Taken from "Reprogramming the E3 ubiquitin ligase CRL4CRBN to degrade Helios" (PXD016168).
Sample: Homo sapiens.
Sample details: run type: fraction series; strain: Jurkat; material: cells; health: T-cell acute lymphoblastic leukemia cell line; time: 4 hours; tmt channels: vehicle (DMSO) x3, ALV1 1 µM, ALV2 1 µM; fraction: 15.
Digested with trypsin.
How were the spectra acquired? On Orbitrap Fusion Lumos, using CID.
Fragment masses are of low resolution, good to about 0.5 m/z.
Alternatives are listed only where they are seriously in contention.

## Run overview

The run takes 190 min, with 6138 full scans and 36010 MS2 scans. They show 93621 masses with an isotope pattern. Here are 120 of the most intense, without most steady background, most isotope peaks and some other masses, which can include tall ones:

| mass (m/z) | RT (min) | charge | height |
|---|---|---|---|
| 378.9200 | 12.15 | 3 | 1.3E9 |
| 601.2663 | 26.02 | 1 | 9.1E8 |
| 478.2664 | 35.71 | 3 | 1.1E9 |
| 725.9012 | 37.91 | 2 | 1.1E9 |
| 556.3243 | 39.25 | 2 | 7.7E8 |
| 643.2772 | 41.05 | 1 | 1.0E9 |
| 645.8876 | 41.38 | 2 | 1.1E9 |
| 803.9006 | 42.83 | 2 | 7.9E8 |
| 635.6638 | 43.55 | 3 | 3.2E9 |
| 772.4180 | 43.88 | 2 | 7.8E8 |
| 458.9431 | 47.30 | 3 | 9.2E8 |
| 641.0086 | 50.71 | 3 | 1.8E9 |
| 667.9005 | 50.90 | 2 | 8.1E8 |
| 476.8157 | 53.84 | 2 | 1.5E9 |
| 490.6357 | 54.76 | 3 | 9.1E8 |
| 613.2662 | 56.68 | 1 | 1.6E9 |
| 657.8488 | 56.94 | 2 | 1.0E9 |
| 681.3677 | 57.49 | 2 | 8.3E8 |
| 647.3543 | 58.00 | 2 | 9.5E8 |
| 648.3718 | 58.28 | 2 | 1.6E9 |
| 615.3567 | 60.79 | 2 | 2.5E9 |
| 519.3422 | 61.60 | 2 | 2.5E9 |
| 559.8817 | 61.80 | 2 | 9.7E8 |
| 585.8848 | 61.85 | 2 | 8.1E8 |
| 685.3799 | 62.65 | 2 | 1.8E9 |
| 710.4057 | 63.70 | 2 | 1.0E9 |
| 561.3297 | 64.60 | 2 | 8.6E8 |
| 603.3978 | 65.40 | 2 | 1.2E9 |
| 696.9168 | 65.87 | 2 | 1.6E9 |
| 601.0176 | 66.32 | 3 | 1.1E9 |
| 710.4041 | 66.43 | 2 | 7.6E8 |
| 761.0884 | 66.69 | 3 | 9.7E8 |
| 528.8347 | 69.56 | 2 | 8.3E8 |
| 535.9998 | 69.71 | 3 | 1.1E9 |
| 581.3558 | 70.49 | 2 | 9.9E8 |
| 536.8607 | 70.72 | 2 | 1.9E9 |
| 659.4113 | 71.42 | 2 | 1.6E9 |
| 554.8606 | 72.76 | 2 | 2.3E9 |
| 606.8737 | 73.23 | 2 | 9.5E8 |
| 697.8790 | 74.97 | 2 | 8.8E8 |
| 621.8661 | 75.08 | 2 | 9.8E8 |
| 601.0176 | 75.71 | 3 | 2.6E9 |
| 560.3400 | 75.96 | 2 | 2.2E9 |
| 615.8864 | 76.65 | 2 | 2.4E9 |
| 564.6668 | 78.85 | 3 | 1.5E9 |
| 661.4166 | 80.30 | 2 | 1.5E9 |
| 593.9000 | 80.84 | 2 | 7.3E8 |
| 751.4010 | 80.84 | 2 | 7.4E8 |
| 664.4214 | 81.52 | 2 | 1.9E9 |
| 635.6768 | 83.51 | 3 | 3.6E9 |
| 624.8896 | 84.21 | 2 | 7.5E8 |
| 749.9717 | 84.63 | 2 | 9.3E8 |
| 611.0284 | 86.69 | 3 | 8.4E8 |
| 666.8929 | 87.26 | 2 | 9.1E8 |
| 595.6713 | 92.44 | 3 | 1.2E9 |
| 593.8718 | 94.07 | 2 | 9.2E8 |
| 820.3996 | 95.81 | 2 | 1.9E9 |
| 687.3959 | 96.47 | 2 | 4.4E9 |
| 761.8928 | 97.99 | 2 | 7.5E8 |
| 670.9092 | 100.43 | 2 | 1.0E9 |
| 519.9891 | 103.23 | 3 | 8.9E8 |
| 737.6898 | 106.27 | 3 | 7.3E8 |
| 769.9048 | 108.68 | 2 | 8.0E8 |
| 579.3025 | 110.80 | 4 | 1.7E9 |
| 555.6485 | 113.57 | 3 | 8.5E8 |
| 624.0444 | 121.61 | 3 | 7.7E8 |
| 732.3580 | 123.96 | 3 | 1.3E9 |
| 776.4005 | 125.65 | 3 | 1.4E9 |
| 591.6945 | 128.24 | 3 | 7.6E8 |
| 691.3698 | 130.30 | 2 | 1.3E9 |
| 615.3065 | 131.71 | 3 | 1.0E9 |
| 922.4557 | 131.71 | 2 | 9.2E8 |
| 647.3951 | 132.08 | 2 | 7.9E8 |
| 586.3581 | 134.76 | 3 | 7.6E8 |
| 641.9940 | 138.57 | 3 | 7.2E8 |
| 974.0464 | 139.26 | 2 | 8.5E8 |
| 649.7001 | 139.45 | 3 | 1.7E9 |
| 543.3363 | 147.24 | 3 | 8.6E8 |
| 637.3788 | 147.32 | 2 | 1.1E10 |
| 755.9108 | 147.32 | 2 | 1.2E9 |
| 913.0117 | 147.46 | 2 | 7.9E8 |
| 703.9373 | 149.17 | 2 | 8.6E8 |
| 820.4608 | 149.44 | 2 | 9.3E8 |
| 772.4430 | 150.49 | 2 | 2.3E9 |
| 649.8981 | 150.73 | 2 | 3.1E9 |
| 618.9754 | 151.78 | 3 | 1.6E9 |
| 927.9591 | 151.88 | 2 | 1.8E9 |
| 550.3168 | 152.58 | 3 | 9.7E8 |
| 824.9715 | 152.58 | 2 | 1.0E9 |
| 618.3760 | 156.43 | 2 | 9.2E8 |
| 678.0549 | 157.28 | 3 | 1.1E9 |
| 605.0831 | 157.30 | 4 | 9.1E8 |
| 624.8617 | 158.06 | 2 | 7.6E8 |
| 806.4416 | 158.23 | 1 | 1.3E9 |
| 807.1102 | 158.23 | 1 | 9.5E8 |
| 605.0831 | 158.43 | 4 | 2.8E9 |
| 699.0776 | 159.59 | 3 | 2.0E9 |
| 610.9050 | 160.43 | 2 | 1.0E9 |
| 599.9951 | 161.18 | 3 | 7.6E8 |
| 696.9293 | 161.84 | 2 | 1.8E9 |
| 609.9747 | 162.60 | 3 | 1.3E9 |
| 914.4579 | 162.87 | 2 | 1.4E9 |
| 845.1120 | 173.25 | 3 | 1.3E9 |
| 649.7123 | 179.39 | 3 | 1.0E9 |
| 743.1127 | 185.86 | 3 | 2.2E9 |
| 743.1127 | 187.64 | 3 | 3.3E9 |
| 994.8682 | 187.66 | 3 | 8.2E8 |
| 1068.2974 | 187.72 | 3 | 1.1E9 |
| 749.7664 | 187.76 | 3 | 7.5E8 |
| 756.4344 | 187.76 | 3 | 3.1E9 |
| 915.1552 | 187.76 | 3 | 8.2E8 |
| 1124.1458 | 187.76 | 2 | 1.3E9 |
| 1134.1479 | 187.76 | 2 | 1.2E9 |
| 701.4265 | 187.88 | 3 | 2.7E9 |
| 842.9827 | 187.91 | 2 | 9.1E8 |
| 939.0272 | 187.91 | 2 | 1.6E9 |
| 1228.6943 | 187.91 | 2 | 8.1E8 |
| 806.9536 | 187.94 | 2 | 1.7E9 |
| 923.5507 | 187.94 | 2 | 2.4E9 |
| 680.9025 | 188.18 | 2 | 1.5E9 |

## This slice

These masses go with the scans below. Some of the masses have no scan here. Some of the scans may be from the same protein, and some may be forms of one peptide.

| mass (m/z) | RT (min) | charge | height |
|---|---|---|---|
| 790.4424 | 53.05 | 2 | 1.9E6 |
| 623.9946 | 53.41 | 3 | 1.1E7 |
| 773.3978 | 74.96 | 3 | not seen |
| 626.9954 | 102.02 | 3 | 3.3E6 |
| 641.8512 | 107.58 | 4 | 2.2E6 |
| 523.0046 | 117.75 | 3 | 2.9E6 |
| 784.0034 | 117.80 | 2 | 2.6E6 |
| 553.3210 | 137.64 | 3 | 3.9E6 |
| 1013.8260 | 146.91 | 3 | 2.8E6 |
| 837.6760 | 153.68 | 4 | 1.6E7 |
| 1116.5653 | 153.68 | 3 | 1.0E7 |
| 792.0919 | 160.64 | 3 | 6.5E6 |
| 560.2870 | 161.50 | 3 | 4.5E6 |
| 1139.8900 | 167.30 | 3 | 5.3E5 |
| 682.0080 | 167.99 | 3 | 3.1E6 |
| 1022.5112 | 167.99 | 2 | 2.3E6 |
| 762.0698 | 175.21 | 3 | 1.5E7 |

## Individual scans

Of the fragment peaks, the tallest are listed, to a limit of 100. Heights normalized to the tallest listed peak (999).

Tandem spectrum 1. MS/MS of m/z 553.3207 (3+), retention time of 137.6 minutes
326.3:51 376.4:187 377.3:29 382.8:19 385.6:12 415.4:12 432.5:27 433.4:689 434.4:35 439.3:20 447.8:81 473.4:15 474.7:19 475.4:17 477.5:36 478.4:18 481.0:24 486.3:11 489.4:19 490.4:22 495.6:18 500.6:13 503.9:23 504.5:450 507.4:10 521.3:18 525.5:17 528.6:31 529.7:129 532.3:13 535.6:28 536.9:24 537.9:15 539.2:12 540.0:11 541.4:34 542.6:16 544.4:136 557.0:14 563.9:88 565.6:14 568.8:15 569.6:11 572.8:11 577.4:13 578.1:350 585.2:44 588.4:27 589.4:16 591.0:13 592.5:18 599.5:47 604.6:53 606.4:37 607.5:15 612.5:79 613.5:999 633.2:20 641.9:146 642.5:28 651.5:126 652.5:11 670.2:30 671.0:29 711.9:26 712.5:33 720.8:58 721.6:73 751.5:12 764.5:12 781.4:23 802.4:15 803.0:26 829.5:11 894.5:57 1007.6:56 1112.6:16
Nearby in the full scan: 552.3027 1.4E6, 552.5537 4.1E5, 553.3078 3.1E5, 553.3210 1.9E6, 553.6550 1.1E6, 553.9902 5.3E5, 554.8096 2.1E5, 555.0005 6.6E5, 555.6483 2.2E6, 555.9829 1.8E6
Leading candidate: SHTDQLVLIFAGK[TMT6plex]
Assignment confidence: very strong
From: Ubiquilin-1 (UBQLN1, Q9UMX0)
Fragment ions:
376.4 y1
377.3 y1 13C
433.4 y2
434.4 y2 13C
447.8 b8²⁺
504.5 y3 or b9²⁺
578.1 b10²⁺
613.5 b11²⁺
641.9 b12²⁺
651.5 y4
652.5 y4 13C
781.4 b7
894.5 b8
1007.6 b9

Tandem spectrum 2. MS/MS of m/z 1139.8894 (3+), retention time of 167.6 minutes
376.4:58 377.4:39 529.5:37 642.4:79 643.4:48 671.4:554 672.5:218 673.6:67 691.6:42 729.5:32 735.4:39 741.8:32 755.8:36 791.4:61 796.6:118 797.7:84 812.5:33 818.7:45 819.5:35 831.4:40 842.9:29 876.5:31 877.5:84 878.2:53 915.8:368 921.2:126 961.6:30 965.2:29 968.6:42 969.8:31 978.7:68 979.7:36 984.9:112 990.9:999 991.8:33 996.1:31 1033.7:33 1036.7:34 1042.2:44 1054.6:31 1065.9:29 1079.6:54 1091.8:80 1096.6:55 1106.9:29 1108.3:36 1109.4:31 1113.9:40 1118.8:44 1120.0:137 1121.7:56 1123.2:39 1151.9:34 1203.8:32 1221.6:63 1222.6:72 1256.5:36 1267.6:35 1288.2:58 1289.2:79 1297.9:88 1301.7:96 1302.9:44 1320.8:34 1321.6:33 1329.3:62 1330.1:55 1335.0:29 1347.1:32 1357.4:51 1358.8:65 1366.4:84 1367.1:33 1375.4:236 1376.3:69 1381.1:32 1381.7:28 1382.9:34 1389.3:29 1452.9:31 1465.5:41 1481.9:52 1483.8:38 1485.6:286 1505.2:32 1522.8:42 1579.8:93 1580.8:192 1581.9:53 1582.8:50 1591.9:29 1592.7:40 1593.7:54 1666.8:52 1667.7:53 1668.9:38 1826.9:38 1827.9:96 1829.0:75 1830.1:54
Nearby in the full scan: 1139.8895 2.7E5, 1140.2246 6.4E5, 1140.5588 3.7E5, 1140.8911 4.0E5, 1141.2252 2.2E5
Leading candidate: [TMT6plex]-EVAISTFSSSNQVSC[Carbamidomethyl]PLC[Carbamidomethyl]DQC[Carbamidomethyl]FPPTK[TMT6plex]
Assignment confidence: very strong
From: BRCA1-A complex subunit RAP80 (UIMC1, Q96RL1)
Fragment ions:
376.4 y1
529.5 b3
642.4 b4
671.4 y4
672.5 y4 13C
729.5 b5
796.6 y11²⁺
812.5 b6-H2O
978.7 y6
979.7 y6 13C
1033.7 y15²⁺
1221.6 y8
1381.7 y9
1579.8 b13
1666.8 b14
1667.7 b14 13C
1826.9 b15

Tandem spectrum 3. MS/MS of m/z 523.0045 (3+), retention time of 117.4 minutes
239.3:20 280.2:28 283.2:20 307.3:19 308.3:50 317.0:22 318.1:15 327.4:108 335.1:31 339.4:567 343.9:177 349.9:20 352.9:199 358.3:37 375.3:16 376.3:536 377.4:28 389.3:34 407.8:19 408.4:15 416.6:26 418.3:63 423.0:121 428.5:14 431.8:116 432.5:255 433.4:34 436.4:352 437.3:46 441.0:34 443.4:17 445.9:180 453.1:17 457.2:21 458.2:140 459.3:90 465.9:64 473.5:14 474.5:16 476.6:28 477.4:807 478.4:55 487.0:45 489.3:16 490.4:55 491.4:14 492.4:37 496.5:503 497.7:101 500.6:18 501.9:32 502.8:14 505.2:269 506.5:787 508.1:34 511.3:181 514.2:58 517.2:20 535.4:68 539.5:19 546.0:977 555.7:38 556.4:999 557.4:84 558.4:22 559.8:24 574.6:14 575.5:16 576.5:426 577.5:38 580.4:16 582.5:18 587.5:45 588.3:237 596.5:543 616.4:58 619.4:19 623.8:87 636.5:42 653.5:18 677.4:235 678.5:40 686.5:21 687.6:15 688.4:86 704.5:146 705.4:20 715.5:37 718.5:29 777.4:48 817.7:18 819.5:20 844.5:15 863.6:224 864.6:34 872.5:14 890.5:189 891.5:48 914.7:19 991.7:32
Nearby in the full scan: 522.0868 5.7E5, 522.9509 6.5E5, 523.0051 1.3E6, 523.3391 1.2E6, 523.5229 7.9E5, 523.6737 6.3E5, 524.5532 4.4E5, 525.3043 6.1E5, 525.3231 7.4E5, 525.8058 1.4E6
Leading candidate: [TMT6plex]-AAAIPPIQVTK[TMT6plex]
Assignment confidence: very strong
From: Nuclear receptor corepressor 2 (NCOR2, Q9Y618)
Fragment ions:
327.4 b5²⁺
352.9 y4²⁺
376.3 y1
377.4 y1 13C
432.5 b7²⁺
458.2 y6²⁺
477.4 y2
478.4 y2 13C
496.5 b8²⁺
506.5 y7²⁺
546.0 b9²⁺
556.4 b4
557.4 b4 13C
576.5 y3
577.5 y3 13C
596.5 b10²⁺
653.5 b5
686.5 y4-H2O
704.5 y4
705.4 y4 13C
863.6 b7
864.6 b7 13C
991.7 b8

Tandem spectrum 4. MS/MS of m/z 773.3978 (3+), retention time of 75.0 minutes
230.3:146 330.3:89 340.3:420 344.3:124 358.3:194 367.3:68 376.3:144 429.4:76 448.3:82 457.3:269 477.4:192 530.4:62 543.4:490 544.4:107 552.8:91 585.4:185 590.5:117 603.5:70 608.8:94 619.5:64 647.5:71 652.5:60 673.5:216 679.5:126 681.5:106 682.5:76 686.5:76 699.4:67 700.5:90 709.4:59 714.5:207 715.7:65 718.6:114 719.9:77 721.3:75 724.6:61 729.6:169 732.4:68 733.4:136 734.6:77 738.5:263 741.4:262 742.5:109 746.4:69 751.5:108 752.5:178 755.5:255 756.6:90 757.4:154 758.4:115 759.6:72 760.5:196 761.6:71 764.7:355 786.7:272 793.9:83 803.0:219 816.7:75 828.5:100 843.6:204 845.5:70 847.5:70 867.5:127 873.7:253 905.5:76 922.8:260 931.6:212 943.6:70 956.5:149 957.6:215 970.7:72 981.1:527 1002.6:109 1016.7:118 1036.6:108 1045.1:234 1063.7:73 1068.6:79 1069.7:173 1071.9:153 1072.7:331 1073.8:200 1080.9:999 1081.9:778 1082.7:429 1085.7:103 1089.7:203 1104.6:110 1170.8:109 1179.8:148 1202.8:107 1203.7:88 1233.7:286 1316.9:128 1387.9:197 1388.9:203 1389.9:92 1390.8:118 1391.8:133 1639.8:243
Leading candidate: [TMT6plex]-QVQEENFEYQDFK[TMT6plex]R
Assignment confidence: very strong
From: Kinesin-like protein KIF14 (KIF14, Q15058)
Fragment ions:
330.3 a1
340.3 y3²⁺
358.3 b1
429.4 a2
457.3 b2
543.4 y6²⁺
552.8 b7²⁺
585.4 b3
679.5 y3
681.5 y8²⁺
686.5 a4
714.5 b4
729.6 y9-H2O²⁺
738.5 y9²⁺
803.0 y10²⁺
843.6 b5
867.5 y11²⁺
905.5 y5-NH3
931.6 y12²⁺
957.6 b6
981.1 y13²⁺
1063.7 b13-H2O²⁺
1068.6 y6-NH3
1072.7 b13²⁺
1085.7 y6
1104.6 b7
1233.7 b8
1639.8 b11

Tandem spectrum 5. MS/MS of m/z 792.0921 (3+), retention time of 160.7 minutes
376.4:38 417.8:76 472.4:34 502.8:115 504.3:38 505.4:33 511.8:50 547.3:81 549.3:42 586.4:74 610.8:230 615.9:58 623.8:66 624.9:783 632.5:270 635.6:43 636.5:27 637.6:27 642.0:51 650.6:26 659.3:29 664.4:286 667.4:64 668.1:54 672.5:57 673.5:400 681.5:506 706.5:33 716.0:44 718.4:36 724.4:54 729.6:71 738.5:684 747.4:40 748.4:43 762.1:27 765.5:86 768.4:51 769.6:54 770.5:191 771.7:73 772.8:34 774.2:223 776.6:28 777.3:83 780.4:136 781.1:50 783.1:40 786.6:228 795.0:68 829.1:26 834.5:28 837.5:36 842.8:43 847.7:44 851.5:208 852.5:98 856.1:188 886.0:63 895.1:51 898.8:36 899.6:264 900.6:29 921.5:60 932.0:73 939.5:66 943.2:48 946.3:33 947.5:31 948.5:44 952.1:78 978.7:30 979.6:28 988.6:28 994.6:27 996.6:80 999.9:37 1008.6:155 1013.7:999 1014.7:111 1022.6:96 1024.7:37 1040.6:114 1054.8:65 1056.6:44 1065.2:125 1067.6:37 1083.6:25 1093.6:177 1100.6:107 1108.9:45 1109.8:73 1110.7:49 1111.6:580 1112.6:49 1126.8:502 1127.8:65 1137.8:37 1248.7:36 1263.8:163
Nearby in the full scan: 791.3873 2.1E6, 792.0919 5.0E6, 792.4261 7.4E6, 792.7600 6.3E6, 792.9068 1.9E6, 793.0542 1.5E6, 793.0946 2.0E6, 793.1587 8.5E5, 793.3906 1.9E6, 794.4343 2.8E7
Leading candidate: [TMT6plex]-TSMDTSSTAHLNLISNLLAR
Assignment confidence: very strong
From: Protein DOP1B (DOP1B, Q9Y3R5)
Fragment ions:
472.4 y4
549.3 b3
586.4 y5
624.9 b10²⁺
632.5 y11²⁺
664.4 b4
668.1 y12²⁺
673.5 y6
681.5 b11²⁺
738.5 b12²⁺
747.4 b5-H2O
765.5 b5
786.6 y7
795.0 b13²⁺
834.5 b6-H2O
851.5 b14²⁺
856.1 y16²⁺
895.1 b15²⁺
899.6 y8
900.6 y8 13C
921.5 b7-H2O
939.5 b7
996.6 y9-NH3
1008.6 b17²⁺
1013.7 y9
1014.7 y9 13C
1022.6 y19²⁺ or b8-H2O
1040.6 b8
1065.2 b18²⁺
1093.6 b9-H2O
1100.6 b19²⁺
1111.6 b9
1112.6 b9 13C
1126.8 y10
1127.8 y10 13C
1248.7 b10
1263.8 y11

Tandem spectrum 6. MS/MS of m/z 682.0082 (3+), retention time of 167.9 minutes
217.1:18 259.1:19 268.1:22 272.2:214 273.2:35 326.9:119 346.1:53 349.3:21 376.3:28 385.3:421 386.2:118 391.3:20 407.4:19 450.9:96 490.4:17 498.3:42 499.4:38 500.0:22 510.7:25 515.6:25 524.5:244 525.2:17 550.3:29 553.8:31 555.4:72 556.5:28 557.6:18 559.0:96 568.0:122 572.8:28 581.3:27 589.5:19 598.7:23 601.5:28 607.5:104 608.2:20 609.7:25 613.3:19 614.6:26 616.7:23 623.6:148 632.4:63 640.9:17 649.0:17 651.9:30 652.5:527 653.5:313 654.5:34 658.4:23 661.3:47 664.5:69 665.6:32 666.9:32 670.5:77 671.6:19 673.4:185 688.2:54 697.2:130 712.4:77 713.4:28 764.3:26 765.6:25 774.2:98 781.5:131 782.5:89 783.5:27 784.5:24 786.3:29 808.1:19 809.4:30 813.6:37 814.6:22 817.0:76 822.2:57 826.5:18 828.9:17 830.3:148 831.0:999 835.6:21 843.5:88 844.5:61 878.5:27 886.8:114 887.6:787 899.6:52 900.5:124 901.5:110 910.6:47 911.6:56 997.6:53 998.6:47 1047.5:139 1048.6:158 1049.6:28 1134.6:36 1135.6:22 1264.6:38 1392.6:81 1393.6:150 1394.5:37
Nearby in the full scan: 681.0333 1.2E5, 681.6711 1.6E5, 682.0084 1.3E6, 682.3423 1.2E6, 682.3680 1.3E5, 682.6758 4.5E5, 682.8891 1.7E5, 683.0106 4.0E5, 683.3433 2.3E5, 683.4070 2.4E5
Leading candidate: [TMT6plex]-SYTMMGFSEEPGIIPR
Assignment confidence: very strong
From: Kinesin-like protein KIF14 (KIF14, Q15058)
Fragment ions:
272.2 y2
326.9 y6²⁺
385.3 y3
386.2 y3 13C
391.3 y7²⁺
450.9 b6²⁺
498.3 y4
524.5 b7²⁺
555.4 y5
556.5 y5 13C
559.0 b8-H2O²⁺
568.0 b8²⁺
572.8 y10²⁺
581.3 b3
601.5 y11²⁺
632.4 b9²⁺
652.5 y6
666.9 y12²⁺
697.2 b10²⁺
712.4 b4
713.4 b4 13C
774.2 b12²⁺ or y14-H2O²⁺
781.5 y7
830.3 b13²⁺
843.5 b5
844.5 b5 13C
886.8 b14²⁺
900.5 b6
910.6 y8
997.6 y9
1047.5 b7
1134.6 b8
1135.6 b8 13C
1392.6 b10

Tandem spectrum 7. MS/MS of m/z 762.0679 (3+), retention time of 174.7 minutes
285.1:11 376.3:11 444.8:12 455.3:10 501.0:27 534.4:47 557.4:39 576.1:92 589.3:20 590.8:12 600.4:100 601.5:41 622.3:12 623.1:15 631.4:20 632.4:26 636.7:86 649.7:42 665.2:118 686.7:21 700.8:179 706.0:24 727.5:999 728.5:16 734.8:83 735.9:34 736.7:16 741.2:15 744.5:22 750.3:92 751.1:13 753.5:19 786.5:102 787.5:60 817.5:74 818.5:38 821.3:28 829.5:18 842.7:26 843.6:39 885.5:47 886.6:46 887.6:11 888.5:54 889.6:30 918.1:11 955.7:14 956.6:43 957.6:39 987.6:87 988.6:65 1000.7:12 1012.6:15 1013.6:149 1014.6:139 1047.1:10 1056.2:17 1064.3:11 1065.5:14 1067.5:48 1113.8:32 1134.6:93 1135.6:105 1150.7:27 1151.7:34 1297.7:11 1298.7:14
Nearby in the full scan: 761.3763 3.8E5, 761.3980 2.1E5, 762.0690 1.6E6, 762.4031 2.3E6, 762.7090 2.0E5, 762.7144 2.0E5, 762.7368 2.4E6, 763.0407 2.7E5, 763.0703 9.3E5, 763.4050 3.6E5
Leading candidate: [TMT6plex]-TEEIDAVFHGAVWPQISR
Assignment confidence: very strong
From: Small subunit processome component 20 homolog (UTP20, O75691)
Fragment ions:
576.1 y10²⁺
600.4 y5
601.5 y5 13C
636.7 b9²⁺
649.7 y11²⁺
665.2 b10²⁺
700.8 b11²⁺
734.8 y13²⁺
750.3 b12²⁺
786.5 y6
787.5 y6 13C
817.5 b5
818.5 b5 13C
885.5 y7
888.5 b6
889.6 b6 13C
956.6 y8
987.6 b7
988.6 b7 13C
1013.6 y9
1134.6 b8
1150.7 y10
1297.7 y11

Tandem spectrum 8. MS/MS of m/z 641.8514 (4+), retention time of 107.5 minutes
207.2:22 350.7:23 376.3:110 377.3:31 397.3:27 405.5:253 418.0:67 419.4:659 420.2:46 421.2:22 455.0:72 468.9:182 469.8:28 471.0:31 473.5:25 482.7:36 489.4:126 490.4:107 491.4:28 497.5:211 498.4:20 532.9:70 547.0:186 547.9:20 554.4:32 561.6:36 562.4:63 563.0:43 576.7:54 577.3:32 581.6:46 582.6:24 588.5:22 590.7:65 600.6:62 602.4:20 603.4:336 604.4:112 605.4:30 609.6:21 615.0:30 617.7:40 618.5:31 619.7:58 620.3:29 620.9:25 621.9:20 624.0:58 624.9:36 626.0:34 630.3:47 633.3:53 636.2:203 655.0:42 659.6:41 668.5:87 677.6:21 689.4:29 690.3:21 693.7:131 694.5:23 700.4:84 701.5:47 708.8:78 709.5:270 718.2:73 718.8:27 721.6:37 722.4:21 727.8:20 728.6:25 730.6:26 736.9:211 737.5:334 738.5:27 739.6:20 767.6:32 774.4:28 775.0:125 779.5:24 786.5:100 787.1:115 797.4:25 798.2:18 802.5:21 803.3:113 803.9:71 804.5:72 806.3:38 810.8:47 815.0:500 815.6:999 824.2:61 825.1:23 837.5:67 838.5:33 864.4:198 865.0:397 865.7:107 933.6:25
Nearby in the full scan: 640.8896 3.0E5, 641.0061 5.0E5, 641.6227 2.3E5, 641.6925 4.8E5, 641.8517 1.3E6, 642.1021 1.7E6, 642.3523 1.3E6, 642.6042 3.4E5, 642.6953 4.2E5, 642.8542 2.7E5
Leading candidate: [TMT6plex]-EMLPHVGVSDFC[Carbamidomethyl]ETK[TMT6plex]K[TMT6plex]
Assignment confidence: very strong
From: DNA-directed RNA polymerase II subunit RPB2 (POLR2B, P30876)
Fragment ions:
376.3 y1
377.3 y1 13C
419.4 b5²⁺
468.9 b6²⁺
497.5 b7²⁺
547.0 b8²⁺
603.4 b3
604.4 b3 13C
636.2 y6²⁺
693.7 y7²⁺
700.4 b4
701.5 b4 13C
736.9 y8²⁺
786.5 y9²⁺
815.0 y10²⁺
837.5 b5
838.5 b5 13C
864.4 y11²⁺

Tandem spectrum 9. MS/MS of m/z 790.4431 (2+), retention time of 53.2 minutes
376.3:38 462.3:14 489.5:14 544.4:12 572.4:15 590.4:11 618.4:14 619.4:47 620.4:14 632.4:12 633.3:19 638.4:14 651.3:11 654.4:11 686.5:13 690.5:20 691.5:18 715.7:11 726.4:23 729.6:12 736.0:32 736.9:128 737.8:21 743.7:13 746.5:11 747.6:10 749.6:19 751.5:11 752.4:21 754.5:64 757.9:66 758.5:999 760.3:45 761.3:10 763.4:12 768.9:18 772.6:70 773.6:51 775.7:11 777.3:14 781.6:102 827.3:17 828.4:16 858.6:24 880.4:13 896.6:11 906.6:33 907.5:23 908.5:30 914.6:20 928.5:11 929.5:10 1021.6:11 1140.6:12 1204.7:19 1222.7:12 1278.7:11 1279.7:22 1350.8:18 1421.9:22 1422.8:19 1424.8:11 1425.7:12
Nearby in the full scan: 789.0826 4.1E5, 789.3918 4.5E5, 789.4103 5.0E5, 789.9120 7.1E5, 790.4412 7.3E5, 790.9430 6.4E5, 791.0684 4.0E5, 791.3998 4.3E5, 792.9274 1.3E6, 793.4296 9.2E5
Leading candidate: [TMT6plex]-QGSLAM[Oxidation]EELK[TMT6plex]
Assignment confidence: strong
From: Leukosialin (SPN, P16150)
Fragment ions:
376.3 y1
781.6 p-H2O²⁺

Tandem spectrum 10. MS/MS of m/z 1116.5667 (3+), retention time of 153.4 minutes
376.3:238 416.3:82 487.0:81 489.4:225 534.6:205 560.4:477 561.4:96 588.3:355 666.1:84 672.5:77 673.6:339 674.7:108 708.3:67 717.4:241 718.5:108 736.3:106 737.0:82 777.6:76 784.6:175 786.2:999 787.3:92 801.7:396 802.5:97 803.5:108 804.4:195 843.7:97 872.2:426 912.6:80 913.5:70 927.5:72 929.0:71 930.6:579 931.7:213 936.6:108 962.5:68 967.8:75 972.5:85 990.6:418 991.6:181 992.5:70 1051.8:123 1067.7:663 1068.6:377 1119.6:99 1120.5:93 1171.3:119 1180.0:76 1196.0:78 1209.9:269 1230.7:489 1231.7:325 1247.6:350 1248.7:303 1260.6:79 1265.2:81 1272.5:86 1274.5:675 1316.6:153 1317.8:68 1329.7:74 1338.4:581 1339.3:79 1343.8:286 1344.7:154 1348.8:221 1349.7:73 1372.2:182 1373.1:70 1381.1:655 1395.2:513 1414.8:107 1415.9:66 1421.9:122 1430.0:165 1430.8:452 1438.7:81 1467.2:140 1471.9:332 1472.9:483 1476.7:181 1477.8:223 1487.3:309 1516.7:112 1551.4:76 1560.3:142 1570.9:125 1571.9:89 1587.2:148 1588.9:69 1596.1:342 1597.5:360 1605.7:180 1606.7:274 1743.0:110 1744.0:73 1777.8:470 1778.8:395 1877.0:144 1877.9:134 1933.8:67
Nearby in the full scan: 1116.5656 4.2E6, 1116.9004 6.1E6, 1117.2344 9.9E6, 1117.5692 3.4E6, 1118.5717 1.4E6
Leading candidate: [TMT6plex]-SVGDESWEQTQEGDVGALYHEQLALK[TMT6plex]
Assignment confidence: very strong
From: Small subunit processome component 20 homolog (UTP20, O75691)
Fragment ions:
376.3 y1
416.3 b2
489.4 y2
534.6 y7²⁺
560.4 y3
561.4 y3 13C
588.3 b4
672.5 y9²⁺
673.6 y4
674.7 y4 13C
717.4 b5
718.5 b5 13C
784.6 y5-NH3
786.2 y12²⁺
801.7 y5
802.5 y5 13C
803.5 b12²⁺
804.4 b6
843.7 y13²⁺
872.2 y14²⁺
912.6 y6-H2O
927.5 y15-H2O²⁺
930.6 y6
931.7 y6 13C
936.6 y15²⁺
962.5 a7
967.8 b16²⁺
972.5 b7-H2O
990.6 b7
991.6 b7 13C
1067.7 y7
1068.6 y7 13C
1119.6 b8
1209.9 b20²⁺
1230.7 y8
1231.7 y8 13C
1247.6 b9
1248.7 b9 13C
1265.2 b21-H2O²⁺
1272.5 y20²⁺
1274.5 b21²⁺
1316.6 y21²⁺
1338.4 b22²⁺
1343.8 y9
1344.7 y9 13C
1348.8 b10
1349.7 b10 13C
1381.1 y22²⁺
1414.8 y10
1415.9 y10 13C
1438.7 y23²⁺
1467.2 y24²⁺
1471.9 y11
1476.7 b11
1477.8 b25-H2O²⁺
1516.7 y25²⁺
1570.9 y12
1571.9 y12 13C
1605.7 b12
1743.0 y14
1744.0 y14 13C
1777.8 b14
1778.8 b14 13C
1877.0 b15
1877.9 b15 13C
1933.8 b16

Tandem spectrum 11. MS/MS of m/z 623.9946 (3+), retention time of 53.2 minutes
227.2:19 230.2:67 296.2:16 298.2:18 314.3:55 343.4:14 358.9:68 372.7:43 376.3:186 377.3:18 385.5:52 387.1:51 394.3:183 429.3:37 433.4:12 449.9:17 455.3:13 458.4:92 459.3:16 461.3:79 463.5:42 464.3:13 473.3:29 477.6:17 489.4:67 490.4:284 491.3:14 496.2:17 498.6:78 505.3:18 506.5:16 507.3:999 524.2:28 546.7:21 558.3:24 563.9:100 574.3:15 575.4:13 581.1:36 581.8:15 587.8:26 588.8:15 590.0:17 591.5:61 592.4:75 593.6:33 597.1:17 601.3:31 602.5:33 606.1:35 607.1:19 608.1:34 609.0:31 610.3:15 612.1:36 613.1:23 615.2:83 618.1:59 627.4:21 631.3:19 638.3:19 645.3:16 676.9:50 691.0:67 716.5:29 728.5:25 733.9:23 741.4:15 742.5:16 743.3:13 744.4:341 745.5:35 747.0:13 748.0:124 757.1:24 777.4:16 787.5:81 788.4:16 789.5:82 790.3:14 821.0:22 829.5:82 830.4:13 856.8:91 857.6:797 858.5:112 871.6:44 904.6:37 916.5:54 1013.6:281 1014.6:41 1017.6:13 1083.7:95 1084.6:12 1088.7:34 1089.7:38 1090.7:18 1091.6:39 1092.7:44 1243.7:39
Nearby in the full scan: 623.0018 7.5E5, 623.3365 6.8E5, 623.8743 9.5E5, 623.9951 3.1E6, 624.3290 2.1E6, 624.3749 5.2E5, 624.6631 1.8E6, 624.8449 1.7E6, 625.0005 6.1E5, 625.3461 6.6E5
Leading candidate: [TMT6plex]-SSGPWLPEC[Carbamidomethyl]HNK[TMT6plex]
Assignment confidence: very strong
From: Target of EGR1 protein 1 (TOE1, Q96GM8)
Fragment ions:
314.3 y3²⁺
376.3 y1
377.3 y1 13C
394.3 y4²⁺
429.3 b6²⁺
461.3 b3
473.3 y2-NH3
490.4 y2
491.3 y2 13C
507.3 y6²⁺
558.3 b4
563.9 y7²⁺
627.4 y3
691.0 b10²⁺
716.5 a5
733.9 y10²⁺
744.4 b5
745.5 b5 13C
748.0 b11²⁺
787.5 y4
788.4 y4 13C
829.5 a6
857.6 b6
858.5 b6 13C
916.5 y5
1013.6 y6
1014.6 y6 13C
1083.7 b8
1084.6 b8 13C
1243.7 b9

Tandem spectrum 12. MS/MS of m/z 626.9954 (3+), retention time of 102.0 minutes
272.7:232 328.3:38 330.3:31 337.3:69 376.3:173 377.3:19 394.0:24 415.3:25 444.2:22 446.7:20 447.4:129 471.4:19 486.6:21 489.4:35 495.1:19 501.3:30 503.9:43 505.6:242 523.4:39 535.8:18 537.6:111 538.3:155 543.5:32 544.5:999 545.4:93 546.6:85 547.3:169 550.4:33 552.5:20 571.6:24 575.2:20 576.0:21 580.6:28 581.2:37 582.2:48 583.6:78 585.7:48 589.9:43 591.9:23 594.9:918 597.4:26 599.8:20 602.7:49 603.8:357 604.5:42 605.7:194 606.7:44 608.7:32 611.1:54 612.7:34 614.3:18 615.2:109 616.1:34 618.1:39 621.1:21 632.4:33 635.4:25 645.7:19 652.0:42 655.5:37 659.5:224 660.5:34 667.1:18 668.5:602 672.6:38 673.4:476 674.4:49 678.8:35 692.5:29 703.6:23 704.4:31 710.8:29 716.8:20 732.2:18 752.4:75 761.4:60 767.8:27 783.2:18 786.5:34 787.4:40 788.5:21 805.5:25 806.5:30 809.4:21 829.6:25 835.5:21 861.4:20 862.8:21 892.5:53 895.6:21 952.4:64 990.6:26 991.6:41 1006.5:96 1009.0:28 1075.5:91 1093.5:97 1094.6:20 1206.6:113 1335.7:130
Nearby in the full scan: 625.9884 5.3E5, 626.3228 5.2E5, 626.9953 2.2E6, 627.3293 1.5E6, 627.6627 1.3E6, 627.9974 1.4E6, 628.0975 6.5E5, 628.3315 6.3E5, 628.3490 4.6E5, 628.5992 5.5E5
Leading candidate: [TMT6plex]-DGVMEMNSIEPAK[TMT6plex]
Assignment confidence: very strong
From: Solute carrier family 2, facilitated glucose transporter member 3 (SLC2A3, P11169)
Fragment ions:
272.7 y3²⁺
376.3 y1
377.3 y1 13C
447.4 y2
501.3 b3
538.3 b8-H2O²⁺
544.5 y3
545.4 y3 13C
547.3 b8²⁺
594.9 b9-H2O²⁺
603.8 b9²⁺
632.4 b4
655.5 y4-H2O
659.5 b10-H2O²⁺
668.5 b10²⁺
673.4 y4
674.4 y4 13C
752.4 b12²⁺
761.4 b5
786.5 y5
892.5 b6
1006.5 b7
1075.5 b8-H2O
1093.5 b8
1094.6 b8 13C
1206.6 b9
1335.7 b10

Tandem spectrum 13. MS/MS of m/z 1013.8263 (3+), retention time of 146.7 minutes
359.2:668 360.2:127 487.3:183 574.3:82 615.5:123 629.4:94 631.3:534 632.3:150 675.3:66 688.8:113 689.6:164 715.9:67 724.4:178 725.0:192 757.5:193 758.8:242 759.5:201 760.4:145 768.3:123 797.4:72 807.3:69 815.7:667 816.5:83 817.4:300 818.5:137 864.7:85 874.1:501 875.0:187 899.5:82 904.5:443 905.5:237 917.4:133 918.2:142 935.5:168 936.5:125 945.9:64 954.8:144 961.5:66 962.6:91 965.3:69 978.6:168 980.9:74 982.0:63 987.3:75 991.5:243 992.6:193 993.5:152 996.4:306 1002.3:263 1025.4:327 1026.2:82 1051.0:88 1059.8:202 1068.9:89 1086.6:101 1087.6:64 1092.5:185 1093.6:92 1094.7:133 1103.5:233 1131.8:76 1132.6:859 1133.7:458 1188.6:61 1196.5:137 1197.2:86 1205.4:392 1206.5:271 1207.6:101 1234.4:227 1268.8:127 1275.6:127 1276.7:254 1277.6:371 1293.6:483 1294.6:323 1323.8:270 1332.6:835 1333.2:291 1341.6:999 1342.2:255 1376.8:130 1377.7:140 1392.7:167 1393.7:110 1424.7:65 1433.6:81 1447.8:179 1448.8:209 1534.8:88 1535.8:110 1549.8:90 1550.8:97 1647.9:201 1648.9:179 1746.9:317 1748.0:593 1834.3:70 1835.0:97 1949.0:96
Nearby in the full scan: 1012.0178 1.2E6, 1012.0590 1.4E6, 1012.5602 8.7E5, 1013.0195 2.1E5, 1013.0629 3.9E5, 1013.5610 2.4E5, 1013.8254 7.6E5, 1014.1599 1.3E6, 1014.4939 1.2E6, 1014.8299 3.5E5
Leading candidate: [TMT6plex]-AAQEQFGGNPFASLVSNTSSGEGSQPSR
Assignment confidence: very strong
From: Ubiquilin-1 (UBQLN1, Q9UMX0)
Fragment ions:
359.2 y3
360.2 y3 13C
487.3 y4
574.3 y5
629.4 b4
631.3 y6
632.3 y6 13C
757.5 b5
760.4 y7
797.4 y16²⁺
815.7 b14-H2O²⁺
817.4 y8
818.5 y8 13C
874.1 b15²⁺
904.5 y9 or b6
917.4 b16²⁺
954.8 y19²⁺
961.5 b7
991.5 y10
992.6 y10 13C
1025.4 b18²⁺
1068.9 y22²⁺ or b19²⁺
1092.5 y11
1093.6 y11 13C
1131.8 b21-H2O²⁺
1132.6 b9
1133.7 b9 13C
1188.6 y12-H2O
1205.4 b22²⁺
1275.6 y13-H2O
1293.6 y13
1294.6 y13 13C
1341.6 b25²⁺
1376.8 b11
1377.7 b11 13C
1392.7 y14
1393.7 y14 13C
1447.8 b12
1534.8 b13
1647.9 b14
1648.9 b14 13C
1746.9 b15

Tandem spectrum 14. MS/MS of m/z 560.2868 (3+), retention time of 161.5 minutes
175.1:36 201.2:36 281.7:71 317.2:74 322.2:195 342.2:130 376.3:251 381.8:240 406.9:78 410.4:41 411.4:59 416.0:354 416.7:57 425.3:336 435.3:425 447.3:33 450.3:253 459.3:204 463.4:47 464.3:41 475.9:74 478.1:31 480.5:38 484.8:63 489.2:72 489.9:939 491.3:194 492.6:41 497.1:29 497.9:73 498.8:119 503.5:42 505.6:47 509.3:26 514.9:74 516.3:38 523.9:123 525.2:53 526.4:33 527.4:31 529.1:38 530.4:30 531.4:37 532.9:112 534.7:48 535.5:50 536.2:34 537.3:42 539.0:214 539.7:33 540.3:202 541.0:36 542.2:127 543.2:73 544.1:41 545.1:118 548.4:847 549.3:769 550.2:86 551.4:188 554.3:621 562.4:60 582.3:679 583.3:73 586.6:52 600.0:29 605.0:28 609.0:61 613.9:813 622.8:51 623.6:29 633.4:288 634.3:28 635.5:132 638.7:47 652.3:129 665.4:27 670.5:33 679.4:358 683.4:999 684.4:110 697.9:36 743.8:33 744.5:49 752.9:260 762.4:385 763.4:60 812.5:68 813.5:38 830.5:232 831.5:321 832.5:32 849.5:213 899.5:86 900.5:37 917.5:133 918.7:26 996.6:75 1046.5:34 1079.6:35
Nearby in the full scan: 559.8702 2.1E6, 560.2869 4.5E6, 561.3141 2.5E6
Leading candidate: [TMT6plex]-NFAAESFTFLM[Oxidation]R
Assignment confidence: very strong
From: Small subunit processome component 20 homolog (UTP20, O75691)
Fragment ions:
175.1 y1
322.2 y2
342.2 y5²⁺
381.8 b5²⁺
416.0 y6²⁺
425.3 b6²⁺
435.3 y3
450.3 y7-H2O²⁺
459.3 y7²⁺
489.9 b7-H2O²⁺
491.3 b2
498.8 b7²⁺
523.9 y8²⁺
540.3 b8-H2O²⁺
554.3 p-H2O³⁺
562.4 b3
582.3 y4
583.3 y4 13C
613.9 b9-H2O²⁺
622.8 b9²⁺
633.4 b4
634.3 b4 13C
665.4 y5-H2O
679.4 b10²⁺
683.4 y5
684.4 y5 13C
752.9 b11²⁺
762.4 b5
763.4 b5 13C
830.5 y6
831.5 b6-H2O
849.5 b6
899.5 y7-H2O
900.5 y7-H2O 13C
917.5 y7
996.6 b7
1046.5 y8

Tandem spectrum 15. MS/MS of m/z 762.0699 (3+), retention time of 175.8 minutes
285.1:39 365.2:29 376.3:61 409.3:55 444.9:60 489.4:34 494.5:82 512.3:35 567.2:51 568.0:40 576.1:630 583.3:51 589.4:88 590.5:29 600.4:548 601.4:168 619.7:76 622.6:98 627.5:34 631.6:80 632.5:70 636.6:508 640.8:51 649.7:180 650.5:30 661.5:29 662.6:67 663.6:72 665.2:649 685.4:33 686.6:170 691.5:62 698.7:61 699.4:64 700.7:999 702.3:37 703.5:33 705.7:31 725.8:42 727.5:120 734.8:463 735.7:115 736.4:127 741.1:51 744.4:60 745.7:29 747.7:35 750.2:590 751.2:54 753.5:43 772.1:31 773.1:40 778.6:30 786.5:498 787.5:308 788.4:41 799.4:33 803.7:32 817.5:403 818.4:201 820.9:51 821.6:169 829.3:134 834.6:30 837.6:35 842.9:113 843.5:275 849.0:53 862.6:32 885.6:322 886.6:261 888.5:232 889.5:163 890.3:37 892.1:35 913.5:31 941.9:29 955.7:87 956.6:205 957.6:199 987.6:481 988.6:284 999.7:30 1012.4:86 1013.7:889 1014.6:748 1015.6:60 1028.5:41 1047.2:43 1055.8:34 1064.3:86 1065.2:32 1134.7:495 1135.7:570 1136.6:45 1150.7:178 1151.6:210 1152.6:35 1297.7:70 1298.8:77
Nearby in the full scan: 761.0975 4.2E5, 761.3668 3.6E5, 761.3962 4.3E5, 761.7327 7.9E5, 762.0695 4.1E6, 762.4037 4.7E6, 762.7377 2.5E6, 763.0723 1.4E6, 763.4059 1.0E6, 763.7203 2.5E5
Same precursor as scan 7. The peaks in common include that scan's y7, y8, y9, y10, y10²⁺, y11, y11²⁺ and y13²⁺.
Leading candidate: [TMT6plex]-TEEIDAVFHGAVWPQISR
Assignment confidence: very strong
From: Small subunit processome component 20 homolog (UTP20, O75691)
Fragment ions:
494.5 b7²⁺
576.1 y10²⁺
589.4 b3
590.5 b3 13C
600.4 y5
601.4 y5 13C
636.6 b9²⁺
649.7 y11²⁺
665.2 b10²⁺
700.7 b11²⁺
734.8 y13²⁺
750.2 b12²⁺
786.5 y6
787.5 y6 13C
817.5 b5
818.4 b5 13C
842.9 b13²⁺
885.6 y7
888.5 b6
889.5 b6 13C
955.7 b15²⁺
956.6 y8
987.6 b7
988.6 b7 13C
1012.4 b16²⁺
1013.7 y9
1134.7 b8
1150.7 y10
1297.7 y11

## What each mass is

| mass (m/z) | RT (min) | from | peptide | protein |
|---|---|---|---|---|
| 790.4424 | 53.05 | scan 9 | [TMT6plex]-QGSLAM[Oxidation]EELK[TMT6plex] | SPN |
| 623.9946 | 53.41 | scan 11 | [TMT6plex]-SSGPWLPEC[Carbamidomethyl]HNK[TMT6plex] | TOE1 |
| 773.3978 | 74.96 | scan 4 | [TMT6plex]-QVQEENFEYQDFK[TMT6plex]R | KIF14 |
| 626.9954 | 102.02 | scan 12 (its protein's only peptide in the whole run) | [TMT6plex]-DGVMEMNSIEPAK[TMT6plex] | SLC2A3 (rests on one peptide) |
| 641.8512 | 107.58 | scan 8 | [TMT6plex]-EMLPHVGVSDFC[Carbamidomethyl]ETK[TMT6plex]K[TMT6plex] | POLR2B |
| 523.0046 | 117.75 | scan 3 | [TMT6plex]-AAAIPPIQVTK[TMT6plex] | NCOR2 |
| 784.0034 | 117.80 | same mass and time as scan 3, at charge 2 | [TMT6plex]-AAAIPPIQVTK[TMT6plex] | NCOR2 |
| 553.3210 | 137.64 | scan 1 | SHTDQLVLIFAGK[TMT6plex] | UBQLN1 |
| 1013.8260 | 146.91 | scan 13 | [TMT6plex]-AAQEQFGGNPFASLVSNTSSGEGSQPSR | UBQLN1 |
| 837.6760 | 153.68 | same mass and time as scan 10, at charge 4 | [TMT6plex]-SVGDESWEQTQEGDVGALYHEQLALK[TMT6plex] | UTP20 |
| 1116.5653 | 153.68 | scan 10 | [TMT6plex]-SVGDESWEQTQEGDVGALYHEQLALK[TMT6plex] | UTP20 |
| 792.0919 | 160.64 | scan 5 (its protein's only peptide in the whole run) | [TMT6plex]-TSMDTSSTAHLNLISNLLAR | DOP1B (rests on one peptide) |
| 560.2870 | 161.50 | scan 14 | [TMT6plex]-NFAAESFTFLM[Oxidation]R | UTP20 |
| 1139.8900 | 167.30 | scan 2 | [TMT6plex]-EVAISTFSSSNQVSC[Carbamidomethyl]PLC[Carbamidomethyl]DQC[Carbamidomethyl]FPPTK[TMT6plex] | UIMC1 |
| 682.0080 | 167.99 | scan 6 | [TMT6plex]-SYTMMGFSEEPGIIPR | KIF14 |
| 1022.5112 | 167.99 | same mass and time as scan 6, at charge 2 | [TMT6plex]-SYTMMGFSEEPGIIPR | KIF14 |
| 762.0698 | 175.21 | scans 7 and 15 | [TMT6plex]-TEEIDAVFHGAVWPQISR | UTP20 |

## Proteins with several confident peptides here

- Scans 1 and 13: 2 peptides of Ubiquilin-1 (UBQLN1, Q9UMX0). These scans cover residues 71-83 and 286-313 of its 589 residues.
- Scans 4 and 6: 2 peptides of Kinesin-like protein KIF14 (KIF14, Q15058). These scans cover residues 454-469 and 1482-1495 of its 1648 residues.
- Scans 7, 10, 14 and 15: 3 peptides of Small subunit processome component 20 homolog (UTP20, O75691). These scans cover residues 187-198, 783-808 and 1173-1190 of its 2785 residues.